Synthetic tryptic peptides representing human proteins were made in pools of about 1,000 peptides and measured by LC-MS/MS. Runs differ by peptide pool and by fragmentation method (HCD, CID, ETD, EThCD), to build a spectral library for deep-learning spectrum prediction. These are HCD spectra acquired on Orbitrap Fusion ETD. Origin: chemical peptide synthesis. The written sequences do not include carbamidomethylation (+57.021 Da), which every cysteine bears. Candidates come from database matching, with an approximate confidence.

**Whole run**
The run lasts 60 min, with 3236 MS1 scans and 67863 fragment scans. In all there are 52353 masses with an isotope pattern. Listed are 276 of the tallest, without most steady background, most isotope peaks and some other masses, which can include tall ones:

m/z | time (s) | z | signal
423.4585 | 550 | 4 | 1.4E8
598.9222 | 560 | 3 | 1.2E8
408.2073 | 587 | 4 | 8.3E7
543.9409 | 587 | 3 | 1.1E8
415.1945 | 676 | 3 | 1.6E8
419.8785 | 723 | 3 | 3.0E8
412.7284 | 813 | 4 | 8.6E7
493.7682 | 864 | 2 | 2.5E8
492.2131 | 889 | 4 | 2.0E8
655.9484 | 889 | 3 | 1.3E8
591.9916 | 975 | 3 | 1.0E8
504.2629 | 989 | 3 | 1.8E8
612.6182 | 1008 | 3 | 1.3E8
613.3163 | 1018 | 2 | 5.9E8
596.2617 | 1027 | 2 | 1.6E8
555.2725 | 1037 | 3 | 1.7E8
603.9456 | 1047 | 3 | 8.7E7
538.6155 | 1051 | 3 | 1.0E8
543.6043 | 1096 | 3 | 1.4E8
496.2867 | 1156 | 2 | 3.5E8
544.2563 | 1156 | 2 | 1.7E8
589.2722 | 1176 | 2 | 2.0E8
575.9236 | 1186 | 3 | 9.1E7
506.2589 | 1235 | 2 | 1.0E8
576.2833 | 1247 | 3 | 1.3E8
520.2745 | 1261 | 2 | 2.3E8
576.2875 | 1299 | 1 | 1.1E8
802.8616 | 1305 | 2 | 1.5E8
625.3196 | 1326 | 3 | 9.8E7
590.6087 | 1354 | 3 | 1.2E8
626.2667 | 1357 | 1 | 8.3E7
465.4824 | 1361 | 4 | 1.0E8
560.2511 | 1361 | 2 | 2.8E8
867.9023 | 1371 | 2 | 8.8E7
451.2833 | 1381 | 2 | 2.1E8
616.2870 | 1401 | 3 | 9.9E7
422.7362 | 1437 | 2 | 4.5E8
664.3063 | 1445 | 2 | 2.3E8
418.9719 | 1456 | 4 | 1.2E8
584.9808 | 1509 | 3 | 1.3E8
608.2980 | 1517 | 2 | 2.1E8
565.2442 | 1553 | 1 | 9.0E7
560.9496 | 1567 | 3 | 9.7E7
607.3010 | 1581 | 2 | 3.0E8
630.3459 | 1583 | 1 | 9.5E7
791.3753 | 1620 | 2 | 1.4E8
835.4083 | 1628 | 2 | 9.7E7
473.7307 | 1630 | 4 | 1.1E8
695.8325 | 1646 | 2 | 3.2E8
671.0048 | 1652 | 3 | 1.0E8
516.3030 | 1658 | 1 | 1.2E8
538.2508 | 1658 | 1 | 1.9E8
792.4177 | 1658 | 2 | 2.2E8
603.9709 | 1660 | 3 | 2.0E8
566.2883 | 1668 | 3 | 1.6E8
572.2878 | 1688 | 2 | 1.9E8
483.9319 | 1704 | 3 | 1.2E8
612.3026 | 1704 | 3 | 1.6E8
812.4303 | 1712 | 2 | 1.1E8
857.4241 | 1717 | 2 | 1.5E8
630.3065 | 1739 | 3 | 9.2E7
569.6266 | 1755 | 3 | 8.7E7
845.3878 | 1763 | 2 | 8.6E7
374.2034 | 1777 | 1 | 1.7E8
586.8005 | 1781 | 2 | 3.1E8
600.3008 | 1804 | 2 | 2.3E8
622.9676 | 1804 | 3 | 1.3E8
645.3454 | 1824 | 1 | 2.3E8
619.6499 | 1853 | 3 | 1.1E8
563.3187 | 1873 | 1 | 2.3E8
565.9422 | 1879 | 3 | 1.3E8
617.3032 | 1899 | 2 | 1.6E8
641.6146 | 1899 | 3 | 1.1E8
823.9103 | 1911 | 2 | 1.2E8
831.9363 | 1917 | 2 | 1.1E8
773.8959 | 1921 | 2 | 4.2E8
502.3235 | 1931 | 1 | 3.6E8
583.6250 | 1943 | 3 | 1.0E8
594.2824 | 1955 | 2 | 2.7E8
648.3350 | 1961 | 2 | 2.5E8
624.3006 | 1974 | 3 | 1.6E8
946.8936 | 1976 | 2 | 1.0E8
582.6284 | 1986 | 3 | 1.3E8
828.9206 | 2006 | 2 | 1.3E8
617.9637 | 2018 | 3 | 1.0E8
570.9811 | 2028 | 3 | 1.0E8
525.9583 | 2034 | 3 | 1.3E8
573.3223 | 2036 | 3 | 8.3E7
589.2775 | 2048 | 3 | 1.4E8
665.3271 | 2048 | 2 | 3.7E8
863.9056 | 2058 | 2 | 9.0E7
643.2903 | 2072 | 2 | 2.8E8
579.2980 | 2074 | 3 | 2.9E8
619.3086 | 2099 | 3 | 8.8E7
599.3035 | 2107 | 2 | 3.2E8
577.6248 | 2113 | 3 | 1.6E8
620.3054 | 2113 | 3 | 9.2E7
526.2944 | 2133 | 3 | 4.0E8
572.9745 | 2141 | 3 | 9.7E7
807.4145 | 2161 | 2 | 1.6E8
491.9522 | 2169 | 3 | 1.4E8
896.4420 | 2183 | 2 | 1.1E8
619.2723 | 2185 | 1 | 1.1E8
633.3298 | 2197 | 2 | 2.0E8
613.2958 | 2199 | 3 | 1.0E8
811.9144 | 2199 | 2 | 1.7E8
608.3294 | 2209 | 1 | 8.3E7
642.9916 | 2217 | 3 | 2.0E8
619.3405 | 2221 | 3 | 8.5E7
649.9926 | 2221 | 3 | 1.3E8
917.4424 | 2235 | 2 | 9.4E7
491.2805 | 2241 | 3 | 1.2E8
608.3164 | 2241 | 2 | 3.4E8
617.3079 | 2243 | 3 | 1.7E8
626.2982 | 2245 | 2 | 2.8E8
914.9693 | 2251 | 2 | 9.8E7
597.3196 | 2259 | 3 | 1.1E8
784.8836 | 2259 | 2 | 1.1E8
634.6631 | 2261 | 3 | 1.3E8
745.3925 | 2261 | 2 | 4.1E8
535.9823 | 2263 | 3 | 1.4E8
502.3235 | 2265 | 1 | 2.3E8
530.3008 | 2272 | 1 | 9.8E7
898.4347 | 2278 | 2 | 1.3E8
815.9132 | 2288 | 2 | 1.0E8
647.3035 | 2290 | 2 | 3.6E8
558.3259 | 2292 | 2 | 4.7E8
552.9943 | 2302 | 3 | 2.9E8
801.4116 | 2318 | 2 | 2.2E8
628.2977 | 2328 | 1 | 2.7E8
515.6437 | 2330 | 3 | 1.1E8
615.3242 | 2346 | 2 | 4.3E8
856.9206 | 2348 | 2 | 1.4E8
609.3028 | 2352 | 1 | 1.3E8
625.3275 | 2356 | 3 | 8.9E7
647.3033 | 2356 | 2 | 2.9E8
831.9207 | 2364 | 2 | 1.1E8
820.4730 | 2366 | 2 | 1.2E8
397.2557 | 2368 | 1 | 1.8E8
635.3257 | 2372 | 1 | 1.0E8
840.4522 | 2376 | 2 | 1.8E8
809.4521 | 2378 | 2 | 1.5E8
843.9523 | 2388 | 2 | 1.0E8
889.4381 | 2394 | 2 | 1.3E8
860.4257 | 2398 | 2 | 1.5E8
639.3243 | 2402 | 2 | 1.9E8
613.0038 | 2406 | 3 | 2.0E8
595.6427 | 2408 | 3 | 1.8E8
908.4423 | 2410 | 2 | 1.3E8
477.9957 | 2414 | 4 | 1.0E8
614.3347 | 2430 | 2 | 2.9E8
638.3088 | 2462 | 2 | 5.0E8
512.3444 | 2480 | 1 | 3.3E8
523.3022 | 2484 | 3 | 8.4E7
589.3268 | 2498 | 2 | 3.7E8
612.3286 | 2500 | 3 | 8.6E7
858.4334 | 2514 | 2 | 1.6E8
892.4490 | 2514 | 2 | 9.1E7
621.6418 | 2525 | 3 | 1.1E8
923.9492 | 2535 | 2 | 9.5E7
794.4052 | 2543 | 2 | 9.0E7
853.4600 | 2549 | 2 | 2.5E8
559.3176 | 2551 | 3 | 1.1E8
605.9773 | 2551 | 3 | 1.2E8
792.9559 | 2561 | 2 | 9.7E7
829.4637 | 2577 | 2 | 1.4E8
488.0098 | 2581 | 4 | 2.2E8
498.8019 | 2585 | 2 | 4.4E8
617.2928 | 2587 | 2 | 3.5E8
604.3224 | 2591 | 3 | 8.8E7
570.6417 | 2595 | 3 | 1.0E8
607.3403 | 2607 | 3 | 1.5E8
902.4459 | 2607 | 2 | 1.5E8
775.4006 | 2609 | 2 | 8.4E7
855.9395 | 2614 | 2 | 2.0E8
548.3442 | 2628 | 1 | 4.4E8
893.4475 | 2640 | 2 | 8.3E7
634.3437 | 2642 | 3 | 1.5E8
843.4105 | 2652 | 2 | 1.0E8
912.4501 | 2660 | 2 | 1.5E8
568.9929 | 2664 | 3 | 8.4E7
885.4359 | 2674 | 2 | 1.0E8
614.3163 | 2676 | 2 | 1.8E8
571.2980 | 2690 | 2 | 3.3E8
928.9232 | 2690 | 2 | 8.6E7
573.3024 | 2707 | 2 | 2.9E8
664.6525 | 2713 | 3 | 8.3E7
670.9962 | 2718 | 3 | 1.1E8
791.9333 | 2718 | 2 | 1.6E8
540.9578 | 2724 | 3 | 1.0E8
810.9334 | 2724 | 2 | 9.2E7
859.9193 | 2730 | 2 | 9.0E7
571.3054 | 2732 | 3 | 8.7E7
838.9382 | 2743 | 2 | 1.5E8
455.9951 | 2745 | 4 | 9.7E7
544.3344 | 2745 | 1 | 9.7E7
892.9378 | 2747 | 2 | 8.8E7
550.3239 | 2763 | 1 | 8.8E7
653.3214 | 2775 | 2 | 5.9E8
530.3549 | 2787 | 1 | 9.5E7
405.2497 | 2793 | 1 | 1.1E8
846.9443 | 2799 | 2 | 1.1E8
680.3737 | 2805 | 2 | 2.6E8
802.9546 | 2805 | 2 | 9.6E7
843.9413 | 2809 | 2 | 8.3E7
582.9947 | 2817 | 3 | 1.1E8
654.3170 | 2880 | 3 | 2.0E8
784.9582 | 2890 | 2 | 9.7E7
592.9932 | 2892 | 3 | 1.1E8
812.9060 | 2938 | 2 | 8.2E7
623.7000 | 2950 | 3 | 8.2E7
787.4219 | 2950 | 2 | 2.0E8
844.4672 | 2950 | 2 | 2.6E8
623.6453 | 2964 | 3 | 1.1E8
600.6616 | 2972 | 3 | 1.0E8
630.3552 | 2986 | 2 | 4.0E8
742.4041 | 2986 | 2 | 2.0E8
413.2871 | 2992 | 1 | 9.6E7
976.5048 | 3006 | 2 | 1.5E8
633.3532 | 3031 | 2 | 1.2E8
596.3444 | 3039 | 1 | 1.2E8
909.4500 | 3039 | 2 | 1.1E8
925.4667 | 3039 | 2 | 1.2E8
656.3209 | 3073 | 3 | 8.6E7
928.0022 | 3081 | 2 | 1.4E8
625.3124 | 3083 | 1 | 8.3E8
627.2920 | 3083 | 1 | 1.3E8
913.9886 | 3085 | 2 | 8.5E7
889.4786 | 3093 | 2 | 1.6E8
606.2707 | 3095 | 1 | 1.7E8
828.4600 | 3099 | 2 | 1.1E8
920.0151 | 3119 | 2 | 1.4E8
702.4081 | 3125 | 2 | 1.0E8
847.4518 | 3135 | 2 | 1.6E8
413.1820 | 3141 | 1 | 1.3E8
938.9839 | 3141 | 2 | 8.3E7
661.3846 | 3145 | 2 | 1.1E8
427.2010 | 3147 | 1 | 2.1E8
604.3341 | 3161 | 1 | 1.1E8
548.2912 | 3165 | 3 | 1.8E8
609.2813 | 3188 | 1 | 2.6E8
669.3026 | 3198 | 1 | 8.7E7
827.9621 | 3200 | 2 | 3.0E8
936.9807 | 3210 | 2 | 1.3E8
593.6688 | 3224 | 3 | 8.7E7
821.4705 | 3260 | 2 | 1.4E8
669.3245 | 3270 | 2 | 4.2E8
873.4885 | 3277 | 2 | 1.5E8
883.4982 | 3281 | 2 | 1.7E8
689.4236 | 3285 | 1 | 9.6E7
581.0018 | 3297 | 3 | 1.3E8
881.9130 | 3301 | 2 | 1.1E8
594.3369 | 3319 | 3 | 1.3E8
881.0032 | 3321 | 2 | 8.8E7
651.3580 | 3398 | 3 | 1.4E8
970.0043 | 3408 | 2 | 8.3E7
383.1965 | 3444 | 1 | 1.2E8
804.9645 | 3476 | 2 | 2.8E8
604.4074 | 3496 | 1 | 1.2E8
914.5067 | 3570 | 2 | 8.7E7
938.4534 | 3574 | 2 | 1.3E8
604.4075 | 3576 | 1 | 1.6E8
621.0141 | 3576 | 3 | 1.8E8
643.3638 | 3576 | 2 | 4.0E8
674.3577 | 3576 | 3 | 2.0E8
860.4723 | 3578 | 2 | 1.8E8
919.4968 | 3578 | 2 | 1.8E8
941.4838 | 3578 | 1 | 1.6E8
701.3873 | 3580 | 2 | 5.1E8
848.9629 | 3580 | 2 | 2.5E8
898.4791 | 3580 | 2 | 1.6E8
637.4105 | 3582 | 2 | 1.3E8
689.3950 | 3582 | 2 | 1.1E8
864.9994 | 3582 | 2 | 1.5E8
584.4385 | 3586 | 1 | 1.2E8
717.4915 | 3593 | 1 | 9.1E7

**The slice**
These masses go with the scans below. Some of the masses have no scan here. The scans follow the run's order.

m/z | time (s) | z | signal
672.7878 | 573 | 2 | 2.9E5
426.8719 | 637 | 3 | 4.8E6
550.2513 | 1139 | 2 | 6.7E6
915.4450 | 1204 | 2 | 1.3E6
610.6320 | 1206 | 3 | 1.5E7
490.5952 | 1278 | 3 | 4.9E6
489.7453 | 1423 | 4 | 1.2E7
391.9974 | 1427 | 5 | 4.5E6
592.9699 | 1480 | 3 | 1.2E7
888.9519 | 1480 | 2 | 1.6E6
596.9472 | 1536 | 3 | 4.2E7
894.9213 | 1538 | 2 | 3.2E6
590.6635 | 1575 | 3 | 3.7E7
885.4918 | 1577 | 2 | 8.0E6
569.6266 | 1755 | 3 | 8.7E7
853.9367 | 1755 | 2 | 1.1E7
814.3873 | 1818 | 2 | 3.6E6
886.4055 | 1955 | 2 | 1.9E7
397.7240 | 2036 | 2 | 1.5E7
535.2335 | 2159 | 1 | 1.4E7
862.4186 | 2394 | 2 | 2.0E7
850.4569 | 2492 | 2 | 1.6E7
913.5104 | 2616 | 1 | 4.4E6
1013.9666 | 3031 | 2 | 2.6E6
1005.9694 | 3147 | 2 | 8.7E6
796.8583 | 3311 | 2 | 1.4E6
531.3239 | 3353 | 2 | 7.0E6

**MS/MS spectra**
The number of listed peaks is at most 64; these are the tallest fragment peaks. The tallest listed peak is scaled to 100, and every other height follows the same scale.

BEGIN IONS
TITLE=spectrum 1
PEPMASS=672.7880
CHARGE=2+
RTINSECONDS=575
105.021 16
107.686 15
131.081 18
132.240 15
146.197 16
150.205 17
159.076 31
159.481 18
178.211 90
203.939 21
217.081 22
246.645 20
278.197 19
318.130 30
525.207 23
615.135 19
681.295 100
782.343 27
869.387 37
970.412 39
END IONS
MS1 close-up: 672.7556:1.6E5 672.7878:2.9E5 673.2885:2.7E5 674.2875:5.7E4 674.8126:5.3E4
First choice: SASETSTPEHQGGG (90%)
Peak identities: a2 at 131.081; b2 at 159.076; int(SE) at 217.081; y4 at 318.130; y7 at 681.295; y8 at 782.343; y9 at 869.387; y10 at 970.412

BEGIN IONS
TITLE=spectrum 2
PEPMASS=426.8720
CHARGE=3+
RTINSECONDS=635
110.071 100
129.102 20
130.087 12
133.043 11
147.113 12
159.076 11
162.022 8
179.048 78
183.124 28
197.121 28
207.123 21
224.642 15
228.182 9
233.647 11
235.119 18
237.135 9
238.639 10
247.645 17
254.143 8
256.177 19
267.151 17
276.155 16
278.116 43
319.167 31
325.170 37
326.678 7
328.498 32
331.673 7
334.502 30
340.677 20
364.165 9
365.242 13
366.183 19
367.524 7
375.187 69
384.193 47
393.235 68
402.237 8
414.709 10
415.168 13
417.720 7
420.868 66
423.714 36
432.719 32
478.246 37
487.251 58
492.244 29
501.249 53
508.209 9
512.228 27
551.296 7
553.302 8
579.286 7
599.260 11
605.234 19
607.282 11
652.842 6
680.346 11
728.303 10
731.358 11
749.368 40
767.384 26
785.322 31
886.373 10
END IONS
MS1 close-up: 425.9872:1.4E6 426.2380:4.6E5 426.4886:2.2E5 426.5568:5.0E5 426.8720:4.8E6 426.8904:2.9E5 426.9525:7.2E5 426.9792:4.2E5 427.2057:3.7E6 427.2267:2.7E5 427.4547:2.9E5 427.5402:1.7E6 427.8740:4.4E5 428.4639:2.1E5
First choice: RVHTGESPHVC (99%)
Peak identities: imm H at 110.071; imm C(cam) at 133.043; int(TG) at 159.076; y1 at 179.048; b3++ at 197.121; int(PH-CO) at 207.123; a2 at 228.182; int(PH) at 235.119; int(VH) at 237.135; b4-H2O++ at 238.639; b4++ at 247.645; b2 at 256.177; b5-H2O++ at 267.151; b5++ at 276.155; y2 at 278.116; b6-H2O++ at 331.673; b6++ at 340.677; a3 at 365.242; b7-H2O++ at 375.187; b7++ at 384.193; b3 at 393.235; precursor-H2O+++ at 420.868; b8-H2O++ at 423.714; b8++ at 432.719; b9-H2O++ at 492.244; b9++ at 501.249; y4 at 512.228; y5 at 599.260; b6 at 680.346; y6 at 728.303; b7-H2O at 749.368; b7 at 767.384; y7 at 785.322; y8 at 886.373

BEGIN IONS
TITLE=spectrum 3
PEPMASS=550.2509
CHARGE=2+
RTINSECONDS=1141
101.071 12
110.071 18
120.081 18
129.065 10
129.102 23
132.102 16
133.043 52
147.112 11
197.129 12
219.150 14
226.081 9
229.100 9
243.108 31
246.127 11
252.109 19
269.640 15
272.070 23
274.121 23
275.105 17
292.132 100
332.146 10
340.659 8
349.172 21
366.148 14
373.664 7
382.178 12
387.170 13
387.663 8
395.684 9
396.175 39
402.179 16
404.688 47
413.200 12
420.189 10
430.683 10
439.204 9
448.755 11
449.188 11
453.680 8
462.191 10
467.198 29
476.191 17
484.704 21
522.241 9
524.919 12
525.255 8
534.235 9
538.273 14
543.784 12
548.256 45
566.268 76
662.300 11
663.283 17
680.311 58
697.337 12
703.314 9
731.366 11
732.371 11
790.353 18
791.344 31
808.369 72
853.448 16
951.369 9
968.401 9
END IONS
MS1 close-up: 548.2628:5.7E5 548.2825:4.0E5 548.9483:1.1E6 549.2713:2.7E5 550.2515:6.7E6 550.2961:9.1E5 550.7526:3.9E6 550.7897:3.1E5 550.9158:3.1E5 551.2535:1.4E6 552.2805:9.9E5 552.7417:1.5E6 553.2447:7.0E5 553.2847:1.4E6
First choice: GGHNTVNQCL (99%)
Peak identities: imm Q at 101.071; imm H at 110.071; y1 at 132.102; imm C(cam) at 133.043; int(NQ) at 243.108; b3 at 252.109; y2-H2O at 274.121; y2 at 292.132; b7-NH3++ at 332.146; b7++ at 340.659; b4 at 366.148; b8-H2O++ at 395.684; b8-NH3++ at 396.175; y3-H2O at 402.179; b8++ at 404.688; y3 at 420.189; a5 at 439.204; b5-H2O at 449.188; b5 at 467.198; b9-NH3++ at 476.191; b9++ at 484.704; y4 at 534.235; a6 at 538.273; b6-H2O at 548.256; b6 at 566.268; b7-H2O at 662.300; b7-NH3 at 663.283; b7 at 680.311; b8-H2O at 790.353; b8-NH3 at 791.344; b8 at 808.369; b9-NH3 at 951.369; b9 at 968.401

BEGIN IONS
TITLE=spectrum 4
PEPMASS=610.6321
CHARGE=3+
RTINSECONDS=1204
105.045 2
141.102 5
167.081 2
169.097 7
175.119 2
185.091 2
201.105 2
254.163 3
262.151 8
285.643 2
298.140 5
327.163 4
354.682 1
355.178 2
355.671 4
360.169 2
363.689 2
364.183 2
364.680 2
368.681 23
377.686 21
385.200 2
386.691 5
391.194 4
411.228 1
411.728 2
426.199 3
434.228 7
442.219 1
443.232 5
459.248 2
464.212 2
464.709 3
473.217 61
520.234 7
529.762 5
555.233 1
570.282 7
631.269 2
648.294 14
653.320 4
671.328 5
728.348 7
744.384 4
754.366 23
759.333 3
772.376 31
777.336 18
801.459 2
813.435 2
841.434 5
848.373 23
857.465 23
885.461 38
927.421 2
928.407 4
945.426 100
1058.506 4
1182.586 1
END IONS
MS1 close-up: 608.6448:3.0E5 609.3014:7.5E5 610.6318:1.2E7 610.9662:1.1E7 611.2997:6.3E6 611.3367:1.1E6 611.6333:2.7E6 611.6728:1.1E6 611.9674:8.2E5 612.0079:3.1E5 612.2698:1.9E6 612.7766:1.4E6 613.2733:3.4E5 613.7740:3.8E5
First choice: RPMGQTTLPAEQEESR (99%)
Peak identities: int(PA-CO) at 141.102; int(PA) at 169.097; y1 at 175.119; b2 at 254.163; y2 at 262.151; b5++ at 285.643; int(PAE) at 298.140; b6-H2O++ at 327.163; b7-H2O++ at 377.686; b3 at 385.200; b7++ at 386.691; y3 at 391.194; int(LPAE) at 411.228; int(PAEQ) at 426.199; b8-H2O++ at 434.228; b4 at 442.219; b8++ at 443.232; y8-H2O++ at 464.212; y8-NH3++ at 464.709; y8++ at 473.217; y4 at 520.234; y9++ at 529.762; int(PAEQE) at 555.233; b5 at 570.282; y5-NH3 at 631.269; y5 at 648.294; b6-H2O at 653.320; b6 at 671.328; a7 at 744.384; b7-H2O at 754.366; y6-H2O at 759.333; b7 at 772.376; y6 at 777.336; y7 at 848.373; a8 at 857.465; b8 at 885.461; y8-H2O at 927.421; y8-NH3 at 928.407; y8 at 945.426; y9 at 1058.506; b11 at 1182.586

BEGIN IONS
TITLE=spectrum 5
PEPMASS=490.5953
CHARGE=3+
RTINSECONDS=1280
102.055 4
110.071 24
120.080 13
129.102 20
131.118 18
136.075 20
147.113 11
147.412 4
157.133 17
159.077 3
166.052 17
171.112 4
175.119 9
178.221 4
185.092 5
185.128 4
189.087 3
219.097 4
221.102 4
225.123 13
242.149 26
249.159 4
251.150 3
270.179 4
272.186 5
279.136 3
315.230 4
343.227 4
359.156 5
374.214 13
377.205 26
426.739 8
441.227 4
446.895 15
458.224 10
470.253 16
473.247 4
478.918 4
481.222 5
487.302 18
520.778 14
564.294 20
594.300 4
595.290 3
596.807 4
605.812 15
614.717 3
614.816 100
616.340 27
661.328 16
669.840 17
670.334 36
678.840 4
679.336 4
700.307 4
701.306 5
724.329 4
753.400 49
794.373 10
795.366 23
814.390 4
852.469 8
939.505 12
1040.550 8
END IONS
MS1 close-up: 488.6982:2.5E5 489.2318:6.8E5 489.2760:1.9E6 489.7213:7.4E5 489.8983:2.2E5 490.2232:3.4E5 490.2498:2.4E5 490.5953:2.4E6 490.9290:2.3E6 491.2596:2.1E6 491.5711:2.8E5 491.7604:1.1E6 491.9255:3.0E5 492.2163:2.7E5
First choice: LQTSTSVHELAQR (99%)
Peak identities: imm E at 102.055; imm H at 110.071; int(LA-CO) at 157.133; y1 at 175.119; int(LA) at 185.128; int(TS) at 189.087; b2-NH3 at 225.123; b2 at 242.149; y3 at 374.214; y6++ at 377.205; y7++ at 426.739; y8++ at 470.253; y4 at 487.302; y9++ at 520.778; y10++ at 564.294; y11-H2O++ at 605.812; y11++ at 614.816; y5 at 616.340; y12-H2O++ at 669.840; y12-NH3++ at 670.334; y12++ at 678.840; y12++ isotope at 679.336; y6 at 753.400; y7 at 852.469; y8 at 939.505; y9 at 1040.550

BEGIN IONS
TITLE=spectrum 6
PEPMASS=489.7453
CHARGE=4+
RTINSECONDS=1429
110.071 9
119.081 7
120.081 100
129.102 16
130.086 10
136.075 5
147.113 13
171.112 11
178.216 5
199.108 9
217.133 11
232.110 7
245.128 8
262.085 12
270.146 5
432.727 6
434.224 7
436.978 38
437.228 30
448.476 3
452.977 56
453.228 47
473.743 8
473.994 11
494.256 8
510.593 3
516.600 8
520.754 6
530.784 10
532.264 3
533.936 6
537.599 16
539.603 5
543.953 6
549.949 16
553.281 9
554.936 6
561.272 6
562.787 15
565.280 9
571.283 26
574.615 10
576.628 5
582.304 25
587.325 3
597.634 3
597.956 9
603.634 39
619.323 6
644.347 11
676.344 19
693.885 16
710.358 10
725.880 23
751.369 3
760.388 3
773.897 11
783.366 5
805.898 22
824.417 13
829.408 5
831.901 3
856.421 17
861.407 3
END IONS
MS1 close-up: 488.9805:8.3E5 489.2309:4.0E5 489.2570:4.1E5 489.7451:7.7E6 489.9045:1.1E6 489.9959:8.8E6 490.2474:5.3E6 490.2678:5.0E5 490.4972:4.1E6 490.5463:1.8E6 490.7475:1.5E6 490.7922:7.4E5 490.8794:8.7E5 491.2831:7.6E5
First choice: FPTCVNLHM[+15.9949]RIHTGEK (99%)
Peak identities: imm H at 110.071; imm F at 120.081; y1-H2O at 129.102; y1-NH3 at 130.086; y1 at 147.113; int(PT-CO) at 171.112; int(PT) at 199.108; a2 at 217.133; b2 at 245.128; int(TC) at 262.085; y4 at 434.224; y15++++ at 452.977; y15++++ isotope at 453.228; precursor-CH4SO++++ at 473.743; precursor-CH4SO++++ isotope at 473.994; y8++ at 494.256; y9-CH4SO++ at 530.784; y13+++ at 537.599; y9++ at 562.787; y5 at 571.283; y10-CH4SO++ at 587.325; y15+++ at 603.634; y10++ at 619.323; y11-CH4SO++ at 644.347; y11++ at 676.344; y12-CH4SO++ at 693.885; y12++ at 725.880; y13-CH4SO++ at 773.897; y13++ at 805.898; y14-CH4SO++ at 824.417; b14-H2O++ at 831.901; y14++ at 856.421

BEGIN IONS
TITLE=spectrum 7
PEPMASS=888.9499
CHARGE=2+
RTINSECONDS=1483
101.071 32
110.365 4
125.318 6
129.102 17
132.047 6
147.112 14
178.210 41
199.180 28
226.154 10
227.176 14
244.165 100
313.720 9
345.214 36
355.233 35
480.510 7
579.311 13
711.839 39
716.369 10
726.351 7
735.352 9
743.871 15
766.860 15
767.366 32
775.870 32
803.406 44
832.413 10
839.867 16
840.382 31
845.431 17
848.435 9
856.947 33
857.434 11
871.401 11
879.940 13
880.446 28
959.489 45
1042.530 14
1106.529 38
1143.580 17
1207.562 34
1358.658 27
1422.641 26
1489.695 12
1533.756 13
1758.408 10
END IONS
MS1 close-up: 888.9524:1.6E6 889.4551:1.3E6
First choice: LLQSQTM[+15.9949]GVSHSFTPK (99%)
Peak identities: imm Q at 101.071; y1-H2O at 129.102; y1 at 147.112; a2 at 199.180; y2-H2O at 226.154; b2 at 227.176; y2 at 244.165; y3 at 345.214; b3 at 355.233; y5 at 579.311; y13++ at 711.839; y6 at 716.369; y14-CH4SO++ at 743.871; y14-H2O++ at 766.860; b14++ at 767.366; y14++ at 775.870; y7 at 803.406; y15++ at 832.413; precursor-CH4SO++ at 856.947; b8-H2O at 857.434; precursor-H2O++ at 879.940; precursor-NH3++ at 880.446; y9 at 959.489; y10-CH4SO at 1042.530; y10 at 1106.529; y11-CH4SO at 1143.580; y11 at 1207.562; y13-CH4SO at 1358.658; y13 at 1422.641; b14 at 1533.756

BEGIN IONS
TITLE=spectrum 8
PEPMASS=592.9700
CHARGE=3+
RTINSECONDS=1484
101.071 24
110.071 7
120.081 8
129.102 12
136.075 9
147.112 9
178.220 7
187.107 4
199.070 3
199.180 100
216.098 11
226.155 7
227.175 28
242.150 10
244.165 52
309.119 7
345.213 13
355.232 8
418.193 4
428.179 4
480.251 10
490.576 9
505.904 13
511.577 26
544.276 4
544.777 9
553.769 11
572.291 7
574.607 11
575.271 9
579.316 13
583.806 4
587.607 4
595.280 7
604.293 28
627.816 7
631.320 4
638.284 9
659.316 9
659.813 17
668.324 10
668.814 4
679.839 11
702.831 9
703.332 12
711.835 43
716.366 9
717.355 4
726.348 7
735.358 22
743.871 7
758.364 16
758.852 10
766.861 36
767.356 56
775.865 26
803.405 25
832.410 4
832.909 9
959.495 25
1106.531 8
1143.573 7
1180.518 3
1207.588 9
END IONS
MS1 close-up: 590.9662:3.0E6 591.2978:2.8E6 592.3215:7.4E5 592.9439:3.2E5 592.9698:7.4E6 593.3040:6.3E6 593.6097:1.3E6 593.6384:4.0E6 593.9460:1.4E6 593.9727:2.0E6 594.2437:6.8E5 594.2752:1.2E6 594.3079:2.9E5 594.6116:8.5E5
The same neutral mass as scan 7, at another charge and at about the same time. Recurring here: scan 7's y6, y7, y9, y10, y11, y13++, y14++ and y15++.
First choice: LLQSQTM[+15.9949]GVSHSFTPK (99%)
Peak identities: imm Q at 101.071; imm H at 110.071; imm F at 120.081; y1-H2O at 129.102; y1 at 147.112; int(VS) at 187.107; a2 at 199.180; int(QS) at 216.098; y2-H2O at 226.155; b2 at 227.175; int(LQ) at 242.150; y2 at 244.165; y3 at 345.213; b3 at 355.232; y9++ at 480.251; y10++ at 553.769; y11-CH4SO++ at 572.291; y5 at 579.316; y11++ at 604.293; y12-H2O++ at 659.316; y12-NH3++ at 659.813; y12++ at 668.324; y12++ isotope at 668.814; y13-CH4SO++ at 679.839; y13-H2O++ at 702.831; y13-H2O++ isotope at 703.332; y13++ at 711.835; y6 at 716.366; y14-CH4SO++ at 743.871; b14-H2O++ at 758.364; b14-NH3++ at 758.852; y14-H2O++ at 766.861; y14-H2O++ isotope at 767.356; y14++ at 775.865; y7 at 803.405; y15++ at 832.410; y15++ isotope at 832.909; y9 at 959.495; y10 at 1106.531; y11-CH4SO at 1143.573; y11 at 1207.588

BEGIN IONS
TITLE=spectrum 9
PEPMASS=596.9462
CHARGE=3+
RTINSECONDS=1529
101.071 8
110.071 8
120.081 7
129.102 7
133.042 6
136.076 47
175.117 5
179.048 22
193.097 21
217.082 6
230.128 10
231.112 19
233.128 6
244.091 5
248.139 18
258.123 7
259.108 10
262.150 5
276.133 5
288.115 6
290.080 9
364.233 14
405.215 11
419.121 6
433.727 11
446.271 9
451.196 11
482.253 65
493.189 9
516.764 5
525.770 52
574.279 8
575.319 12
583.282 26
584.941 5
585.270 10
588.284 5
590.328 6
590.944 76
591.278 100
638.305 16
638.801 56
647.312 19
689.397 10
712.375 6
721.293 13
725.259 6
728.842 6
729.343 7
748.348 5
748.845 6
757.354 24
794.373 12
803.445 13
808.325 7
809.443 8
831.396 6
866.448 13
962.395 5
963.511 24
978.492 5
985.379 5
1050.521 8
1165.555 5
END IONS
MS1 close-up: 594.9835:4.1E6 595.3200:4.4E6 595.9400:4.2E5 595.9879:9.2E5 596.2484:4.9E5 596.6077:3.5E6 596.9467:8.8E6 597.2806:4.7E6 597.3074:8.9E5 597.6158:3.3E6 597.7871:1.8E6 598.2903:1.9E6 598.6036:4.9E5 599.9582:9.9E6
First choice: QFGYQDSPGPHEALSR (99%)
Peak identities: a1 at 101.071; imm H at 110.071; imm F at 120.081; imm Y at 136.076; y1 at 175.117; int(QD) at 244.091; a2 at 248.139; b2-H2O at 258.123; b2-NH3 at 259.108; y2 at 262.150; b2 at 276.133; y7++ at 405.215; y8++ at 433.727; y4 at 446.271; y9++ at 482.253; y10-H2O++ at 516.764; y10++ at 525.770; y11-H2O++ at 574.279; y5 at 575.319; y11++ at 583.282; precursor-H2O+++ at 590.944; precursor-NH3+++ at 591.278; y12-H2O++ at 638.305; y12-NH3++ at 638.801; y12++ at 647.312; y6 at 712.375; b6-H2O at 721.293; y13++ at 728.842; y13++ isotope at 729.343; y14-H2O++ at 748.348; y14-NH3++ at 748.845; y14++ at 757.354; b7-H2O at 808.325; y8 at 866.448; b9-H2O at 962.395; y10 at 1050.521; y11 at 1165.555

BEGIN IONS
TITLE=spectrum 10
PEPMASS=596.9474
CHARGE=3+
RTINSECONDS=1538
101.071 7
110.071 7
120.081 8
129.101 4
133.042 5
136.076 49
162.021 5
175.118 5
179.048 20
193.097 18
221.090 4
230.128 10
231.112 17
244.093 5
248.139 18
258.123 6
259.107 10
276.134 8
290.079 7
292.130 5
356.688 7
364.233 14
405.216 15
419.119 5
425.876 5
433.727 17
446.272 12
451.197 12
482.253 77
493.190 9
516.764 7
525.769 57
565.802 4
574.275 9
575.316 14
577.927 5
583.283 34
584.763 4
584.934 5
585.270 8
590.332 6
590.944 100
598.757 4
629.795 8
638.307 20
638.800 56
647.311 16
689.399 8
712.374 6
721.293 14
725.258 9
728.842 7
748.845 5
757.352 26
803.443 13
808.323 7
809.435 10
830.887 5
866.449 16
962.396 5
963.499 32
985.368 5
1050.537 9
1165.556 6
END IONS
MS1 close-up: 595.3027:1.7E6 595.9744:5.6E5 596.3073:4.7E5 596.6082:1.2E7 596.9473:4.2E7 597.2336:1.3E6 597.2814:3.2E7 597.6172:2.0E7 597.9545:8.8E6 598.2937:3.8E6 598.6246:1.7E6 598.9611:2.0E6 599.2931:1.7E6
The same precursor as scan 9 and at about the same time. Shared peaks include that scan's y9++, y10, y10++, y11, y11++, y12++, y13++ and y14++.
First choice: QFGYQDSPGPHEALSR (99%)
Peak identities: a1 at 101.071; imm H at 110.071; imm F at 120.081; imm Y at 136.076; y1 at 175.118; int(GY-CO) at 193.097; int(GY) at 221.090; int(QD) at 244.093; a2 at 248.139; b2-H2O at 258.123; b2-NH3 at 259.107; b2 at 276.134; int(YQ) at 292.130; y6++ at 356.688; y7++ at 405.216; y8++ at 433.727; y4 at 446.272; y9++ at 482.253; y10-H2O++ at 516.764; y10++ at 525.769; y11-H2O++ at 574.275; y5 at 575.316; y11++ at 583.283; precursor-H2O+++ at 590.944; b11-H2O++ at 598.757; y12-H2O++ at 638.307; y12-NH3++ at 638.800; y12++ at 647.311; y6 at 712.374; b6-H2O at 721.293; y13++ at 728.842; y14-NH3++ at 748.845; y14++ at 757.352; b7-H2O at 808.323; y7 at 809.435; y15++ at 830.887; y8 at 866.449; b9-H2O at 962.396; y9 at 963.499; y10 at 1050.537; y11 at 1165.556

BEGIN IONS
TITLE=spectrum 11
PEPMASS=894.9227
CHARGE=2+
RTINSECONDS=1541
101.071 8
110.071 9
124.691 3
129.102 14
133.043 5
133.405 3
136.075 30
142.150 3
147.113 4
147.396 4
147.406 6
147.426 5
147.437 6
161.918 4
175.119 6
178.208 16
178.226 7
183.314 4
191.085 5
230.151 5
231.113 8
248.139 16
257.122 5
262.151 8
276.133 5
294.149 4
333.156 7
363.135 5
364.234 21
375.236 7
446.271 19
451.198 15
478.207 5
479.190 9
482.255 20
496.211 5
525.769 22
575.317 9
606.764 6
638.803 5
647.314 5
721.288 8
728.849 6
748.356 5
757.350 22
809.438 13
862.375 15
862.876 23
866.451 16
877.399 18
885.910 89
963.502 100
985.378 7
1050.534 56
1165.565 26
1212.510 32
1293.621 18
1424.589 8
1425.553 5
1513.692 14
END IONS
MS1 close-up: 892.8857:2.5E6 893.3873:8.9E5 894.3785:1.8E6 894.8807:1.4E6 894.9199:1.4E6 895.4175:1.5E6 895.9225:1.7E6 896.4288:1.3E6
The same neutral mass as scan 10, at another charge and at about the same time. Shared peaks include that scan's y9, y9++, y10, y10++, y11, y12++, y13++ and y14++.
First choice: QFGYQDSPGPHEALSR (99%)
Peak identities: a1 at 101.071; imm H at 110.071; imm Y at 136.075; y1 at 175.119; a2 at 248.139; y2 at 262.151; b2 at 276.133; b3 at 333.156; y3 at 375.236; y4 at 446.271; b4-H2O at 478.207; b4-NH3 at 479.190; y9++ at 482.255; b4 at 496.211; y10++ at 525.769; y5 at 575.317; y12-NH3++ at 638.803; y12++ at 647.314; b6-H2O at 721.288; y13++ at 728.849; y14-H2O++ at 748.356; y14++ at 757.350; y7 at 809.438; y8 at 866.451; precursor-H2O++ at 885.910; y9 at 963.502; y10 at 1050.534; y11 at 1165.565; y12 at 1293.621; y14 at 1513.692

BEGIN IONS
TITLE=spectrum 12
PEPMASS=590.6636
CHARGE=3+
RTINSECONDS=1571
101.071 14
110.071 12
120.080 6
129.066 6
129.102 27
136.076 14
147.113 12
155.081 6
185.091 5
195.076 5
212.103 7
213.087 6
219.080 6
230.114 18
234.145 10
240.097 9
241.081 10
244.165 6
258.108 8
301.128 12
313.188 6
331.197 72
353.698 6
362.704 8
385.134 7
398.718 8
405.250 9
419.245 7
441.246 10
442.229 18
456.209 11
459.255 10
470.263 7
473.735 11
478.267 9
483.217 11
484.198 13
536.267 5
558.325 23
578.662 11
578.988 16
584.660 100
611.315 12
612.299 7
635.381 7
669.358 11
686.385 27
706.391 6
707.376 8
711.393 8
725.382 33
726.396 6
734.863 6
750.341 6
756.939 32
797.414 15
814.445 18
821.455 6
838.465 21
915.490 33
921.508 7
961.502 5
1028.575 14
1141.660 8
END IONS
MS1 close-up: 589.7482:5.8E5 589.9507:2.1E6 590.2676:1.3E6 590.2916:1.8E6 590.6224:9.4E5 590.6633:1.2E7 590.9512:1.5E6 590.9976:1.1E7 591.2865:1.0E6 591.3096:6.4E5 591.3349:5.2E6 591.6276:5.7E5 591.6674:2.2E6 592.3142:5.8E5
First choice: QESGVKIITQQVQPSK (99%)
Peak identities: a1 at 101.071; y1-H2O at 129.102; y1 at 147.113; int(PS) at 185.091; a2 at 230.114; y2 at 234.145; b2-H2O at 240.097; b2-NH3 at 241.081; b2 at 258.108; y3-H2O at 313.188; y3 at 331.197; b7-H2O++ at 362.704; b4-NH3 at 385.134; y7-H2O++ at 398.718; b8-H2O++ at 419.245; y4-H2O at 441.246; y4-NH3 at 442.229; y4 at 459.255; b9-NH3++ at 470.263; b5-H2O at 483.217; b5-NH3 at 484.198; y5 at 558.325; precursor-H2O+++ at 584.660; b6-H2O at 611.315; b6-NH3 at 612.299; y11++ at 635.381; y6-NH3 at 669.358; y6 at 686.385; b13-H2O++ at 711.393; b7-NH3 at 725.382; b7-NH3 isotope at 726.396; y14++ at 756.939; y7-NH3 at 797.414; y7 at 814.445; y15++ at 821.455; b8-NH3 at 838.465; y8 at 915.490; y9 at 1028.575; y10 at 1141.660

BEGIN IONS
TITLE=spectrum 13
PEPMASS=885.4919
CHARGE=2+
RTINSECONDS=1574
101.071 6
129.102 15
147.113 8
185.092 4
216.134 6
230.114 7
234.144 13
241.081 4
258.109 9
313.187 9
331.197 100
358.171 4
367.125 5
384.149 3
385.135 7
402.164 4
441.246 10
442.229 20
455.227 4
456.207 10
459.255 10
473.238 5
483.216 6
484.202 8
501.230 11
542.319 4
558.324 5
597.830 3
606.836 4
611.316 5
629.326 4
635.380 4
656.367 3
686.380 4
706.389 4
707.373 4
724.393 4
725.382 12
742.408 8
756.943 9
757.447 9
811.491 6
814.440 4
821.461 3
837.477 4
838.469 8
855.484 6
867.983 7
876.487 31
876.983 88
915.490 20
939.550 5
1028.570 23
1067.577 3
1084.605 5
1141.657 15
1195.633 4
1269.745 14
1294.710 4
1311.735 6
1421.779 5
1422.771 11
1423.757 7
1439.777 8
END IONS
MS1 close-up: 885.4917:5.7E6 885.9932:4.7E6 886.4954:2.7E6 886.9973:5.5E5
The same neutral mass as scan 12, at another charge and at about the same time. The peaks in common include that scan's y6, y7, y8, y9, y10, y11++, y14++ and y15++.
First choice: QESGVKIITQQVQPSK (99%)
Peak identities: a1 at 101.071; y1-H2O at 129.102; y1 at 147.113; int(PS) at 185.092; y2-H2O at 216.134; a2 at 230.114; y2 at 234.144; b2-NH3 at 241.081; b2 at 258.109; y3-H2O at 313.187; y3 at 331.197; int(TQQ) at 358.171; b4-H2O at 384.149; b4-NH3 at 385.135; b4 at 402.164; y4-H2O at 441.246; y4-NH3 at 442.229; y4 at 459.255; a5 at 473.238; b5-H2O at 483.216; b5-NH3 at 484.202; b5 at 501.230; y5 at 558.324; b11-H2O++ at 597.830; b11++ at 606.836; b6-H2O at 611.316; b6 at 629.326; y11++ at 635.380; b12++ at 656.367; y6 at 686.380; b7-H2O at 724.393; b7-NH3 at 725.382; b7 at 742.408; y14++ at 756.943; y14++ isotope at 757.447; y7 at 814.440; y15++ at 821.461; b8-H2O at 837.477; b8-NH3 at 838.469; b8 at 855.484; precursor-H2O++ at 876.487; precursor-NH3++ at 876.983; y8 at 915.490; y9 at 1028.570; b10-NH3 at 1067.577; b10 at 1084.605; y10 at 1141.657; b11-NH3 at 1195.633; y11 at 1269.745; b12-NH3 at 1294.710; b12 at 1311.735; b13-H2O at 1421.779; b13-NH3 at 1422.771; b13-NH3 isotope at 1423.757; b13 at 1439.777

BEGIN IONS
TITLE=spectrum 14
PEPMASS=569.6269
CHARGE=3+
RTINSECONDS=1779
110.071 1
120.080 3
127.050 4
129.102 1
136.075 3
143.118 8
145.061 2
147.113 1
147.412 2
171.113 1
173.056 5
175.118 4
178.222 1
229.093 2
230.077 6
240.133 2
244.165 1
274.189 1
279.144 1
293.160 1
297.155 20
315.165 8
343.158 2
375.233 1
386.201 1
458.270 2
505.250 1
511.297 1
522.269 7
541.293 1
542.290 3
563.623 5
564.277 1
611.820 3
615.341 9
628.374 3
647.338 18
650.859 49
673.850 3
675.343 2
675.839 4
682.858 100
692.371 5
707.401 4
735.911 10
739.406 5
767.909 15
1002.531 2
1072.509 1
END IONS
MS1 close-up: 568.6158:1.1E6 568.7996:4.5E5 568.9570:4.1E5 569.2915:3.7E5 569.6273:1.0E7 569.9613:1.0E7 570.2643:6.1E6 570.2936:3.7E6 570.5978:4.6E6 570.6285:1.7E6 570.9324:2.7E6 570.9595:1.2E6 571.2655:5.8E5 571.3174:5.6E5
First choice: GDGIAARGPGYGIM[+15.9949]SIR (99%)
Peak identities: imm Y at 136.075; int(GI-CO) at 143.118; a2 at 145.061; int(GI) at 171.113; b2 at 173.056; y1 at 175.118; b3 at 230.077; a4 at 315.165; b4 at 343.158; y3 at 375.233; y4-CH4SO at 458.270; y9++ at 505.250; y4 at 522.269; precursor-H2O+++ at 563.623; y11++ at 611.820; y12-CH4SO++ at 615.341; y6-CH4SO at 628.374; y12++ at 647.338; y13-CH4SO++ at 650.859; y13-H2O++ at 673.850; y6-NH3 at 675.343; y13++ at 682.858; y6 at 692.371; y14-CH4SO++ at 707.401; y15-CH4SO++ at 735.911; y14++ at 739.406; y15++ at 767.909; y10-CH4SO at 1002.531; b12 at 1072.509

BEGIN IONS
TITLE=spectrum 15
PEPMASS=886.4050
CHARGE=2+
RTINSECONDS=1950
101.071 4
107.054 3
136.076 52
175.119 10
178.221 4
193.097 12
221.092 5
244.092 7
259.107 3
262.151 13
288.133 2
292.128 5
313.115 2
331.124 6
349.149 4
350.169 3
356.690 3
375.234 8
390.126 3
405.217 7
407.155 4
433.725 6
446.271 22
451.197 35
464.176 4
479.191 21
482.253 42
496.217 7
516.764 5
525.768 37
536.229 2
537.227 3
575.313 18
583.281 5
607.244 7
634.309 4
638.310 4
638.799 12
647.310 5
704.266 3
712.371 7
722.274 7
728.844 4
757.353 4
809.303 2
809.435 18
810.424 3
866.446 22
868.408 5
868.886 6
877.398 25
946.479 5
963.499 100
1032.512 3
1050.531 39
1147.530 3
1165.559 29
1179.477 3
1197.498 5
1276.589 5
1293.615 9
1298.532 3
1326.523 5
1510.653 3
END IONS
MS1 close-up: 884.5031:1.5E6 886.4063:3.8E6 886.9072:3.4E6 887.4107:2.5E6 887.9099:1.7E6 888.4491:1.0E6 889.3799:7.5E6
Compared with scan 9, this peptide measures about 17.02 Da lighter. Shared peaks include that scan's y9++, y10, y10++, y11, y11++, y12++, y13++ and y14++. Shifted by that mass: that scan's b2 to 259.107.
First choice: [-17.0265]-QFGYQDSPGPHEALSR (99%)
Peak identities: imm Q at 101.071; imm Y at 136.076; y1 at 175.119; int(GY-CO) at 193.097; int(GY) at 221.092; int(QD) at 244.092; b2 at 259.107; y2 at 262.151; a3 at 288.133; int(YQ) at 292.128; int(QDS-H2O) at 313.115; int(QDS) at 331.124; int(GYQ) at 349.149; y3 at 375.234; int(YQD) at 407.155; y8++ at 433.725; y4 at 446.271; a4 at 451.197; int(GYQD) at 464.176; b4 at 479.191; y9++ at 482.253; int(FGYQ) at 496.217; y10-H2O++ at 516.764; y10++ at 525.768; y5 at 575.313; y11++ at 583.281; b5 at 607.244; y12-H2O++ at 638.310; y12-NH3++ at 638.799; y12++ at 647.310; b6-H2O at 704.266; y6 at 712.371; b6 at 722.274; y13++ at 728.844; y14++ at 757.353; b7 at 809.303; y8 at 866.446; precursor-H2O++ at 877.398; y9-NH3 at 946.479; y9 at 963.499; y10-H2O at 1032.512; y10 at 1050.531; y11 at 1165.559; b11-H2O at 1179.477; b11 at 1197.498; y12-NH3 at 1276.589; y12 at 1293.615; a12 at 1298.532; b12 at 1326.523; b14 at 1510.653

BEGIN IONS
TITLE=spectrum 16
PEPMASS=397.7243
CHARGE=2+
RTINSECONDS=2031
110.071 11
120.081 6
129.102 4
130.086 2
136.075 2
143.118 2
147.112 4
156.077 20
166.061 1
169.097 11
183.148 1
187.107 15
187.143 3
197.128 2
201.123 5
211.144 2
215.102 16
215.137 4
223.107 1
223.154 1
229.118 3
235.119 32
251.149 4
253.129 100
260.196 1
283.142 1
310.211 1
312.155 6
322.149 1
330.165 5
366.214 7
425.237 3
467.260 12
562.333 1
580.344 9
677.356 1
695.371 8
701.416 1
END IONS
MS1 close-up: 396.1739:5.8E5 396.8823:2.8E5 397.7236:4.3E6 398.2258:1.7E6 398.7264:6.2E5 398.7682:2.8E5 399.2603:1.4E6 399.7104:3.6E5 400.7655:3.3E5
First choice: VDITLPH (99%)
Peak identities: imm H at 110.071; y1 at 156.077; int(LP-CO) at 183.148; a2 at 187.107; int(IT-CO) at 187.143; int(IT-H2O) at 197.128; int(DI-CO) at 201.123; int(LP) at 211.144; b2 at 215.102; int(IT) at 215.137; int(DI) at 229.118; y2-H2O at 235.119; y2 at 253.129; int(DIT-H2O) at 312.155; int(DIT) at 330.165; y3 at 366.214; y4 at 467.260; y5-H2O at 562.333; y5 at 580.344; y6-H2O at 677.356; y6 at 695.371

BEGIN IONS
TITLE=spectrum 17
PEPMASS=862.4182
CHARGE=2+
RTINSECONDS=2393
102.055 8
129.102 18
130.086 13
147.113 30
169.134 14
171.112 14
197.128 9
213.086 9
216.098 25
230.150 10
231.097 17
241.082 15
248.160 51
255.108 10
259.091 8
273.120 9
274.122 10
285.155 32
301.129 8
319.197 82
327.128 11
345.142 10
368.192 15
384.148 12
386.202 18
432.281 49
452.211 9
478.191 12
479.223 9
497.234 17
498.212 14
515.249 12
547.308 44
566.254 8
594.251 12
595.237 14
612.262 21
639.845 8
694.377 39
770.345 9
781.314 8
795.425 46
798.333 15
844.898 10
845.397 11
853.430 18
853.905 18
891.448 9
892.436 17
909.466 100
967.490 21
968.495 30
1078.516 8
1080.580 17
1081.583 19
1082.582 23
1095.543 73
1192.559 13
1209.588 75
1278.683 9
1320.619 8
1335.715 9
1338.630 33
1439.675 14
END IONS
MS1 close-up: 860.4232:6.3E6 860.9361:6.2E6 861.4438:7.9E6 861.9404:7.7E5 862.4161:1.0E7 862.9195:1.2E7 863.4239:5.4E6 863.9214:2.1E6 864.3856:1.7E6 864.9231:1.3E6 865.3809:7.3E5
First choice: LGNTENWNTFDIATK (99%)
Peak identities: imm E at 102.055; y1-H2O at 129.102; y1-NH3 at 130.086; y1 at 147.113; b2 at 171.112; int(TE-H2O) at 213.086; int(NT) at 216.098; y2-H2O at 230.150; int(TE) at 231.097; y2 at 248.160; int(GNT-H2O) at 255.108; int(GNT) at 273.120; b3 at 285.155; int(NW) at 301.129; y3 at 319.197; int(NTE-H2O) at 327.128; int(NTE) at 345.142; b4-H2O at 368.192; b4 at 386.202; y4 at 432.281; int(NTFD) at 478.191; b5-H2O at 497.234; b5 at 515.249; y5 at 547.308; b6-NH3 at 612.262; y6 at 694.377; y7 at 795.425; b7-NH3 at 798.333; precursor-NH3++ at 853.905; y8-H2O at 891.448; y8-NH3 at 892.436; y8 at 909.466; y9-NH3 at 1078.516; y9 at 1095.543; y10-NH3 at 1192.559; y10 at 1209.588; y11-H2O at 1320.619; y11 at 1338.630; y12 at 1439.675

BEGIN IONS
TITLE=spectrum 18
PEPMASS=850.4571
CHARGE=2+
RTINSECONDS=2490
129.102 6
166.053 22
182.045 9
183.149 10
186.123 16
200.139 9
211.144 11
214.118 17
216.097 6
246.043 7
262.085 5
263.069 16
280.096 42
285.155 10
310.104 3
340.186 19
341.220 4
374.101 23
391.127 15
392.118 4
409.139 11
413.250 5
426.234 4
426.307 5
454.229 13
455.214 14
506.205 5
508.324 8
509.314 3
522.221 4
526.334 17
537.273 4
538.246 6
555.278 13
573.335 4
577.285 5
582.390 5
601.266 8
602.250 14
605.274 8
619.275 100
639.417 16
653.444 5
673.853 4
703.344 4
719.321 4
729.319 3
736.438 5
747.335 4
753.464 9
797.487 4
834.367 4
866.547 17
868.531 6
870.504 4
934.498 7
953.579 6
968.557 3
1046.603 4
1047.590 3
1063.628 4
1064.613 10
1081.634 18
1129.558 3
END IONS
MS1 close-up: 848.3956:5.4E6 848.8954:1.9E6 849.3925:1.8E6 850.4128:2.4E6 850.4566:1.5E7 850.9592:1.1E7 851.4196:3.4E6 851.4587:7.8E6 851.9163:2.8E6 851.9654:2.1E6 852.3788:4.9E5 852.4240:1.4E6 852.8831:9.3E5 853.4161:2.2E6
First choice: NVAKLLNISQPLENM[+15.9949] (99%)
Peak identities: y1 at 166.053; int(PL-CO) at 183.149; a2 at 186.123; int(AK) at 200.139; int(PL) at 211.144; b2 at 214.118; y2-CH4SO at 216.097; y2-H2O at 262.085; y2-NH3 at 263.069; y2 at 280.096; b3 at 285.155; int(PLE) at 340.186; int(LLN) at 341.220; y3-H2O at 391.127; y3 at 409.139; b4 at 413.250; int(ISQP) at 426.234; int(AKLL) at 426.307; int(PLEN) at 454.229; b5-H2O at 508.324; y4 at 522.221; b5 at 526.334; y5-CH4SO at 555.278; y5-H2O at 601.266; y5-NH3 at 602.250; y5 at 619.275; b6 at 639.417; y6-H2O at 729.319; b7-NH3 at 736.438; y6 at 747.335; b7 at 753.464; y7 at 834.367; b8 at 866.547; b9 at 953.579; b10-H2O at 1063.628; b10-NH3 at 1064.613; b10 at 1081.634

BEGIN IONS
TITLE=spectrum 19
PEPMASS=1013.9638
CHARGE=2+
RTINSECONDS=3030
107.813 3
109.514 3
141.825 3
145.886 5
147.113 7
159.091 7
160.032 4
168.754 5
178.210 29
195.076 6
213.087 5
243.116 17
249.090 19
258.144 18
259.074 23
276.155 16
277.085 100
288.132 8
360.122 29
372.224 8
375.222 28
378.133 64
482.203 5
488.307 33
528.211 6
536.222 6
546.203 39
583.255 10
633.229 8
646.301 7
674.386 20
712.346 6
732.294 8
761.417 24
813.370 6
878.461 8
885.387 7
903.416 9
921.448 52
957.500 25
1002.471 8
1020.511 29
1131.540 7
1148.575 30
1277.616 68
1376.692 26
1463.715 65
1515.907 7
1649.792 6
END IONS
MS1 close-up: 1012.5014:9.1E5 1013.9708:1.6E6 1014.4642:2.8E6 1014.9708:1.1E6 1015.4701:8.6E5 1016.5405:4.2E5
First choice: M[+15.9949]ETWSVEQVCSWLVEK (99%)
Peak identities: y1 at 147.113; imm W at 159.091; b2-CH4SO at 213.087; a2 at 249.090; y2-H2O at 258.144; b2-H2O at 259.074; y2 at 276.155; b2 at 277.085; int(TW) at 288.132; b3-H2O at 360.122; y3 at 375.222; b3 at 378.133; y4 at 488.307; b4-H2O at 546.203; b5-H2O at 633.229; y5 at 674.386; b6-H2O at 732.294; y6 at 761.417; y7 at 921.448; y8 at 1020.511; y9-NH3 at 1131.540; y9 at 1148.575; y10 at 1277.616; y11 at 1376.692; y12 at 1463.715; y13 at 1649.792

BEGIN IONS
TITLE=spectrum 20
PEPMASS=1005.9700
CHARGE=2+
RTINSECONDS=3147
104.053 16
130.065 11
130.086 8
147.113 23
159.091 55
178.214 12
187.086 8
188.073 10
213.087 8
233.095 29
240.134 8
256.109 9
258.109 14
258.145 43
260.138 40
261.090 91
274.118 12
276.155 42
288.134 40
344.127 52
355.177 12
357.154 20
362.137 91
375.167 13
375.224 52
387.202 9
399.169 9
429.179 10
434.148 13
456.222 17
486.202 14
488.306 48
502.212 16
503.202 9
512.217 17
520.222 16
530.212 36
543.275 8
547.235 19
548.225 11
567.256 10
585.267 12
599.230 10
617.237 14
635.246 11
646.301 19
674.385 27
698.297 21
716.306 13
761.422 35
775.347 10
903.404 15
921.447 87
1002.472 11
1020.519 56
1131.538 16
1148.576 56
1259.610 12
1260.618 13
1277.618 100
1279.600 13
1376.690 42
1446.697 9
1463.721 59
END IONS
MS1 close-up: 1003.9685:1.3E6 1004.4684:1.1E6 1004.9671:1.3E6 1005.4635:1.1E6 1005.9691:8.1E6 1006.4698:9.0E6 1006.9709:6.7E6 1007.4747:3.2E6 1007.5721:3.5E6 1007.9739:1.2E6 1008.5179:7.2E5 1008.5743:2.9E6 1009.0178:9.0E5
Against scan 19, the neutral mass is about 15.99 Da lighter. The peaks in common include scan 19's y5, y6, y7, y8, y9, y10, y11 and y12. Moved by the same mass: scan 19's b2 to 261.090, b3 to 362.137.
First choice: METWSVEQVCSWLVEK (99%)
Peak identities: imm M at 104.053; y1-NH3 at 130.086; y1 at 147.113; imm W at 159.091; a2 at 233.095; int(WS-H2O) at 256.109; int(EQ) at 258.109; y2-H2O at 258.145; int(TW-CO) at 260.138; b2 at 261.090; int(WS) at 274.118; y2 at 276.155; int(TW) at 288.134; b3-H2O at 344.127; int(TWS-H2O) at 357.154; b3 at 362.137; int(TWS) at 375.167; y3 at 375.224; int(SWL) at 387.202; int(CSW) at 434.148; y4 at 488.306; b4-H2O at 530.212; int(CSWL) at 547.235; b5-H2O at 617.237; b5 at 635.246; y5 at 674.385; b6-H2O at 716.306; y6 at 761.422; y7 at 921.447; y8 at 1020.519; y9-NH3 at 1131.538; y9 at 1148.576; y10-H2O at 1259.610; y10-H2O isotope at 1260.618; y10 at 1277.618; y11 at 1376.690; y12-NH3 at 1446.697; y12 at 1463.721

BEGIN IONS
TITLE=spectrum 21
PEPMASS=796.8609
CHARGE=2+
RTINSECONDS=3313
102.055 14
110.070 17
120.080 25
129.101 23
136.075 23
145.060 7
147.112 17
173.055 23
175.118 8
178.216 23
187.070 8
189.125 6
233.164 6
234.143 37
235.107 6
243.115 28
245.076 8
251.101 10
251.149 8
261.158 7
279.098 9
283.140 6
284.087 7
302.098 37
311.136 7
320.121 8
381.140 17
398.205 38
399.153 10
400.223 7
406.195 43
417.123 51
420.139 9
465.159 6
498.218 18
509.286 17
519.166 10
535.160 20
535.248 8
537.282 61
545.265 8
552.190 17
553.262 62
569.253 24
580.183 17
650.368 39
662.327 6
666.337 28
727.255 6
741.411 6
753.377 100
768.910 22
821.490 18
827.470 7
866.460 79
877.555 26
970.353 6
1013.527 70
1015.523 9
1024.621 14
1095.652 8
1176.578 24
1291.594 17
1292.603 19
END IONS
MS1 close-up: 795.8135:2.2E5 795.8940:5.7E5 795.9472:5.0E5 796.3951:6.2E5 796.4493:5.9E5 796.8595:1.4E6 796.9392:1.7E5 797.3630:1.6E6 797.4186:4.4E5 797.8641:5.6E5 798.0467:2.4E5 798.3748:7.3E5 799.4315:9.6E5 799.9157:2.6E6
First choice: DGEDYFLSLFGDSK (99%)
Peak identities: imm E at 102.055; imm F at 120.080; y1-H2O at 129.101; imm Y at 136.075; a2 at 145.060; y1 at 147.112; b2 at 173.055; int(GE) at 187.070; int(FL-CO) at 233.164; y2 at 234.143; int(ED) at 245.076; int(DY-CO) at 251.101; int(FL) at 261.158; int(DY) at 279.098; int(YF-CO) at 283.140; b3-H2O at 284.087; b3 at 302.098; int(YF) at 311.136; int(FGD) at 320.121; y4 at 406.195; b4 at 417.123; int(GEDY) at 465.159; y5-H2O at 535.248; a5 at 552.190; y5 at 553.262; b5 at 580.183; y6 at 666.337; b6 at 727.255; y7 at 753.377; y8 at 866.460; y9 at 1013.527; y10 at 1176.578

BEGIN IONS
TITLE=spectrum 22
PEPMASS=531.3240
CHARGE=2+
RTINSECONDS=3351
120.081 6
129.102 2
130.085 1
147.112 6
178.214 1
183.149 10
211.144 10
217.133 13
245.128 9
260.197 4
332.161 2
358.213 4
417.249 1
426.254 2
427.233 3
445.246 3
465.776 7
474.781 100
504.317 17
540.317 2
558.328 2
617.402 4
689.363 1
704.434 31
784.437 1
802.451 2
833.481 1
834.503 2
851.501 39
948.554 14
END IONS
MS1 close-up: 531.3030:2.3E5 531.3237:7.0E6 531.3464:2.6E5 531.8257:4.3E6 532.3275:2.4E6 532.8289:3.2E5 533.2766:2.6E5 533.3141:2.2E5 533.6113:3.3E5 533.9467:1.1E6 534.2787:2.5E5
First choice: LPFSLPFLK (99%)
Peak identities: imm F at 120.081; y1-H2O at 129.102; y1-NH3 at 130.085; y1 at 147.112; a2 at 183.149; b2 at 211.144; int(PF-CO) at 217.133; int(PF) at 245.128; y2 at 260.197; int(PFS) at 332.161; b3 at 358.213; y7-H2O++ at 417.249; y7++ at 426.254; b4-H2O at 427.233; b4 at 445.246; y8-H2O++ at 465.776; y8++ at 474.781; y4 at 504.317; b5-H2O at 540.317; b5 at 558.328; y5 at 617.402; int(PFSLPF) at 689.363; y6 at 704.434; b7-H2O at 784.437; b7 at 802.451; y7 at 851.501; y8 at 948.554

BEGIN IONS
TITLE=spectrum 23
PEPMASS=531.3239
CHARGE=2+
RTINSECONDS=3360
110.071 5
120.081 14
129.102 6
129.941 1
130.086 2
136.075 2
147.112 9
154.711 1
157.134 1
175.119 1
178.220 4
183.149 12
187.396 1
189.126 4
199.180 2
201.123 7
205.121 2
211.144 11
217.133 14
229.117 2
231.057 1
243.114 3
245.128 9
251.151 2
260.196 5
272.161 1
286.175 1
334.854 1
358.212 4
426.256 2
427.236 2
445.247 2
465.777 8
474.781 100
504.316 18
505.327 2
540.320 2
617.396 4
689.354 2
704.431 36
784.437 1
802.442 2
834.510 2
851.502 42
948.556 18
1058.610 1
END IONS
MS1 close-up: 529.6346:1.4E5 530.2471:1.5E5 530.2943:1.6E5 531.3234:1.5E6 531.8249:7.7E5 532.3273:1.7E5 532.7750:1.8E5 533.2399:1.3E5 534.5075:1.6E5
Same precursor as scan 22 and at about the same time. Shared peaks include scan 22's y2, y4, y5, y6, y7, y7++, y8 and y8++.
First choice: LPFSLPFLK (99%)
Peak identities: imm F at 120.081; y1-H2O at 129.102; y1-NH3 at 130.086; y1 at 147.112; a2 at 183.149; int(SL) at 201.123; b2 at 211.144; int(PF-CO) at 217.133; int(PF) at 245.128; y2 at 260.196; b3 at 358.212; y7++ at 426.256; b4-H2O at 427.236; b4 at 445.247; y8-H2O++ at 465.777; y8++ at 474.781; y4 at 504.316; y4 isotope at 505.327; b5-H2O at 540.320; y5 at 617.396; y6 at 704.431; b7-H2O at 784.437; b7 at 802.442; y7 at 851.502; y8 at 948.556

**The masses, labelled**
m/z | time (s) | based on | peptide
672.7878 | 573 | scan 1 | SASETSTPEHQGGG
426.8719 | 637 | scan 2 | RVHTGESPHVC
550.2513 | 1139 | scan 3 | GGHNTVNQCL
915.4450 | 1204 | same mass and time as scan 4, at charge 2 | RPMGQTTLPAEQEESR
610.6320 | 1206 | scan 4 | RPMGQTTLPAEQEESR
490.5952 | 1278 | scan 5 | LQTSTSVHELAQR
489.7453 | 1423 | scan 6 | FPTCVNLHM[+15.9949]RIHTGEK
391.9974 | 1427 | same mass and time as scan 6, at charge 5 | FPTCVNLHM[+15.9949]RIHTGEK
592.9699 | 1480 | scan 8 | LLQSQTM[+15.9949]GVSHSFTPK
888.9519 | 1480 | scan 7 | LLQSQTM[+15.9949]GVSHSFTPK
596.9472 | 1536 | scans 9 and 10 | QFGYQDSPGPHEALSR
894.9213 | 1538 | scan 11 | QFGYQDSPGPHEALSR
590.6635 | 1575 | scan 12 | QESGVKIITQQVQPSK
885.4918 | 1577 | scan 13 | QESGVKIITQQVQPSK
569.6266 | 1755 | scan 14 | GDGIAARGPGYGIM[+15.9949]SIR
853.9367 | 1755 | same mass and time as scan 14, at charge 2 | GDGIAARGPGYGIM[+15.9949]SIR
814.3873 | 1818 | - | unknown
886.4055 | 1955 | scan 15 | [-17.0265]-QFGYQDSPGPHEALSR
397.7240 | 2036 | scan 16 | VDITLPH
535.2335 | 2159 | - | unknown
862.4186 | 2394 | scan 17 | LGNTENWNTFDIATK
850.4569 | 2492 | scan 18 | NVAKLLNISQPLENM[+15.9949]
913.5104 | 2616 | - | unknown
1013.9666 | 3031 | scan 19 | M[+15.9949]ETWSVEQVCSWLVEK
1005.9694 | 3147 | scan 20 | METWSVEQVCSWLVEK
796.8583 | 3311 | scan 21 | DGEDYFLSLFGDSK
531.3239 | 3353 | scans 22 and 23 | LPFSLPFLK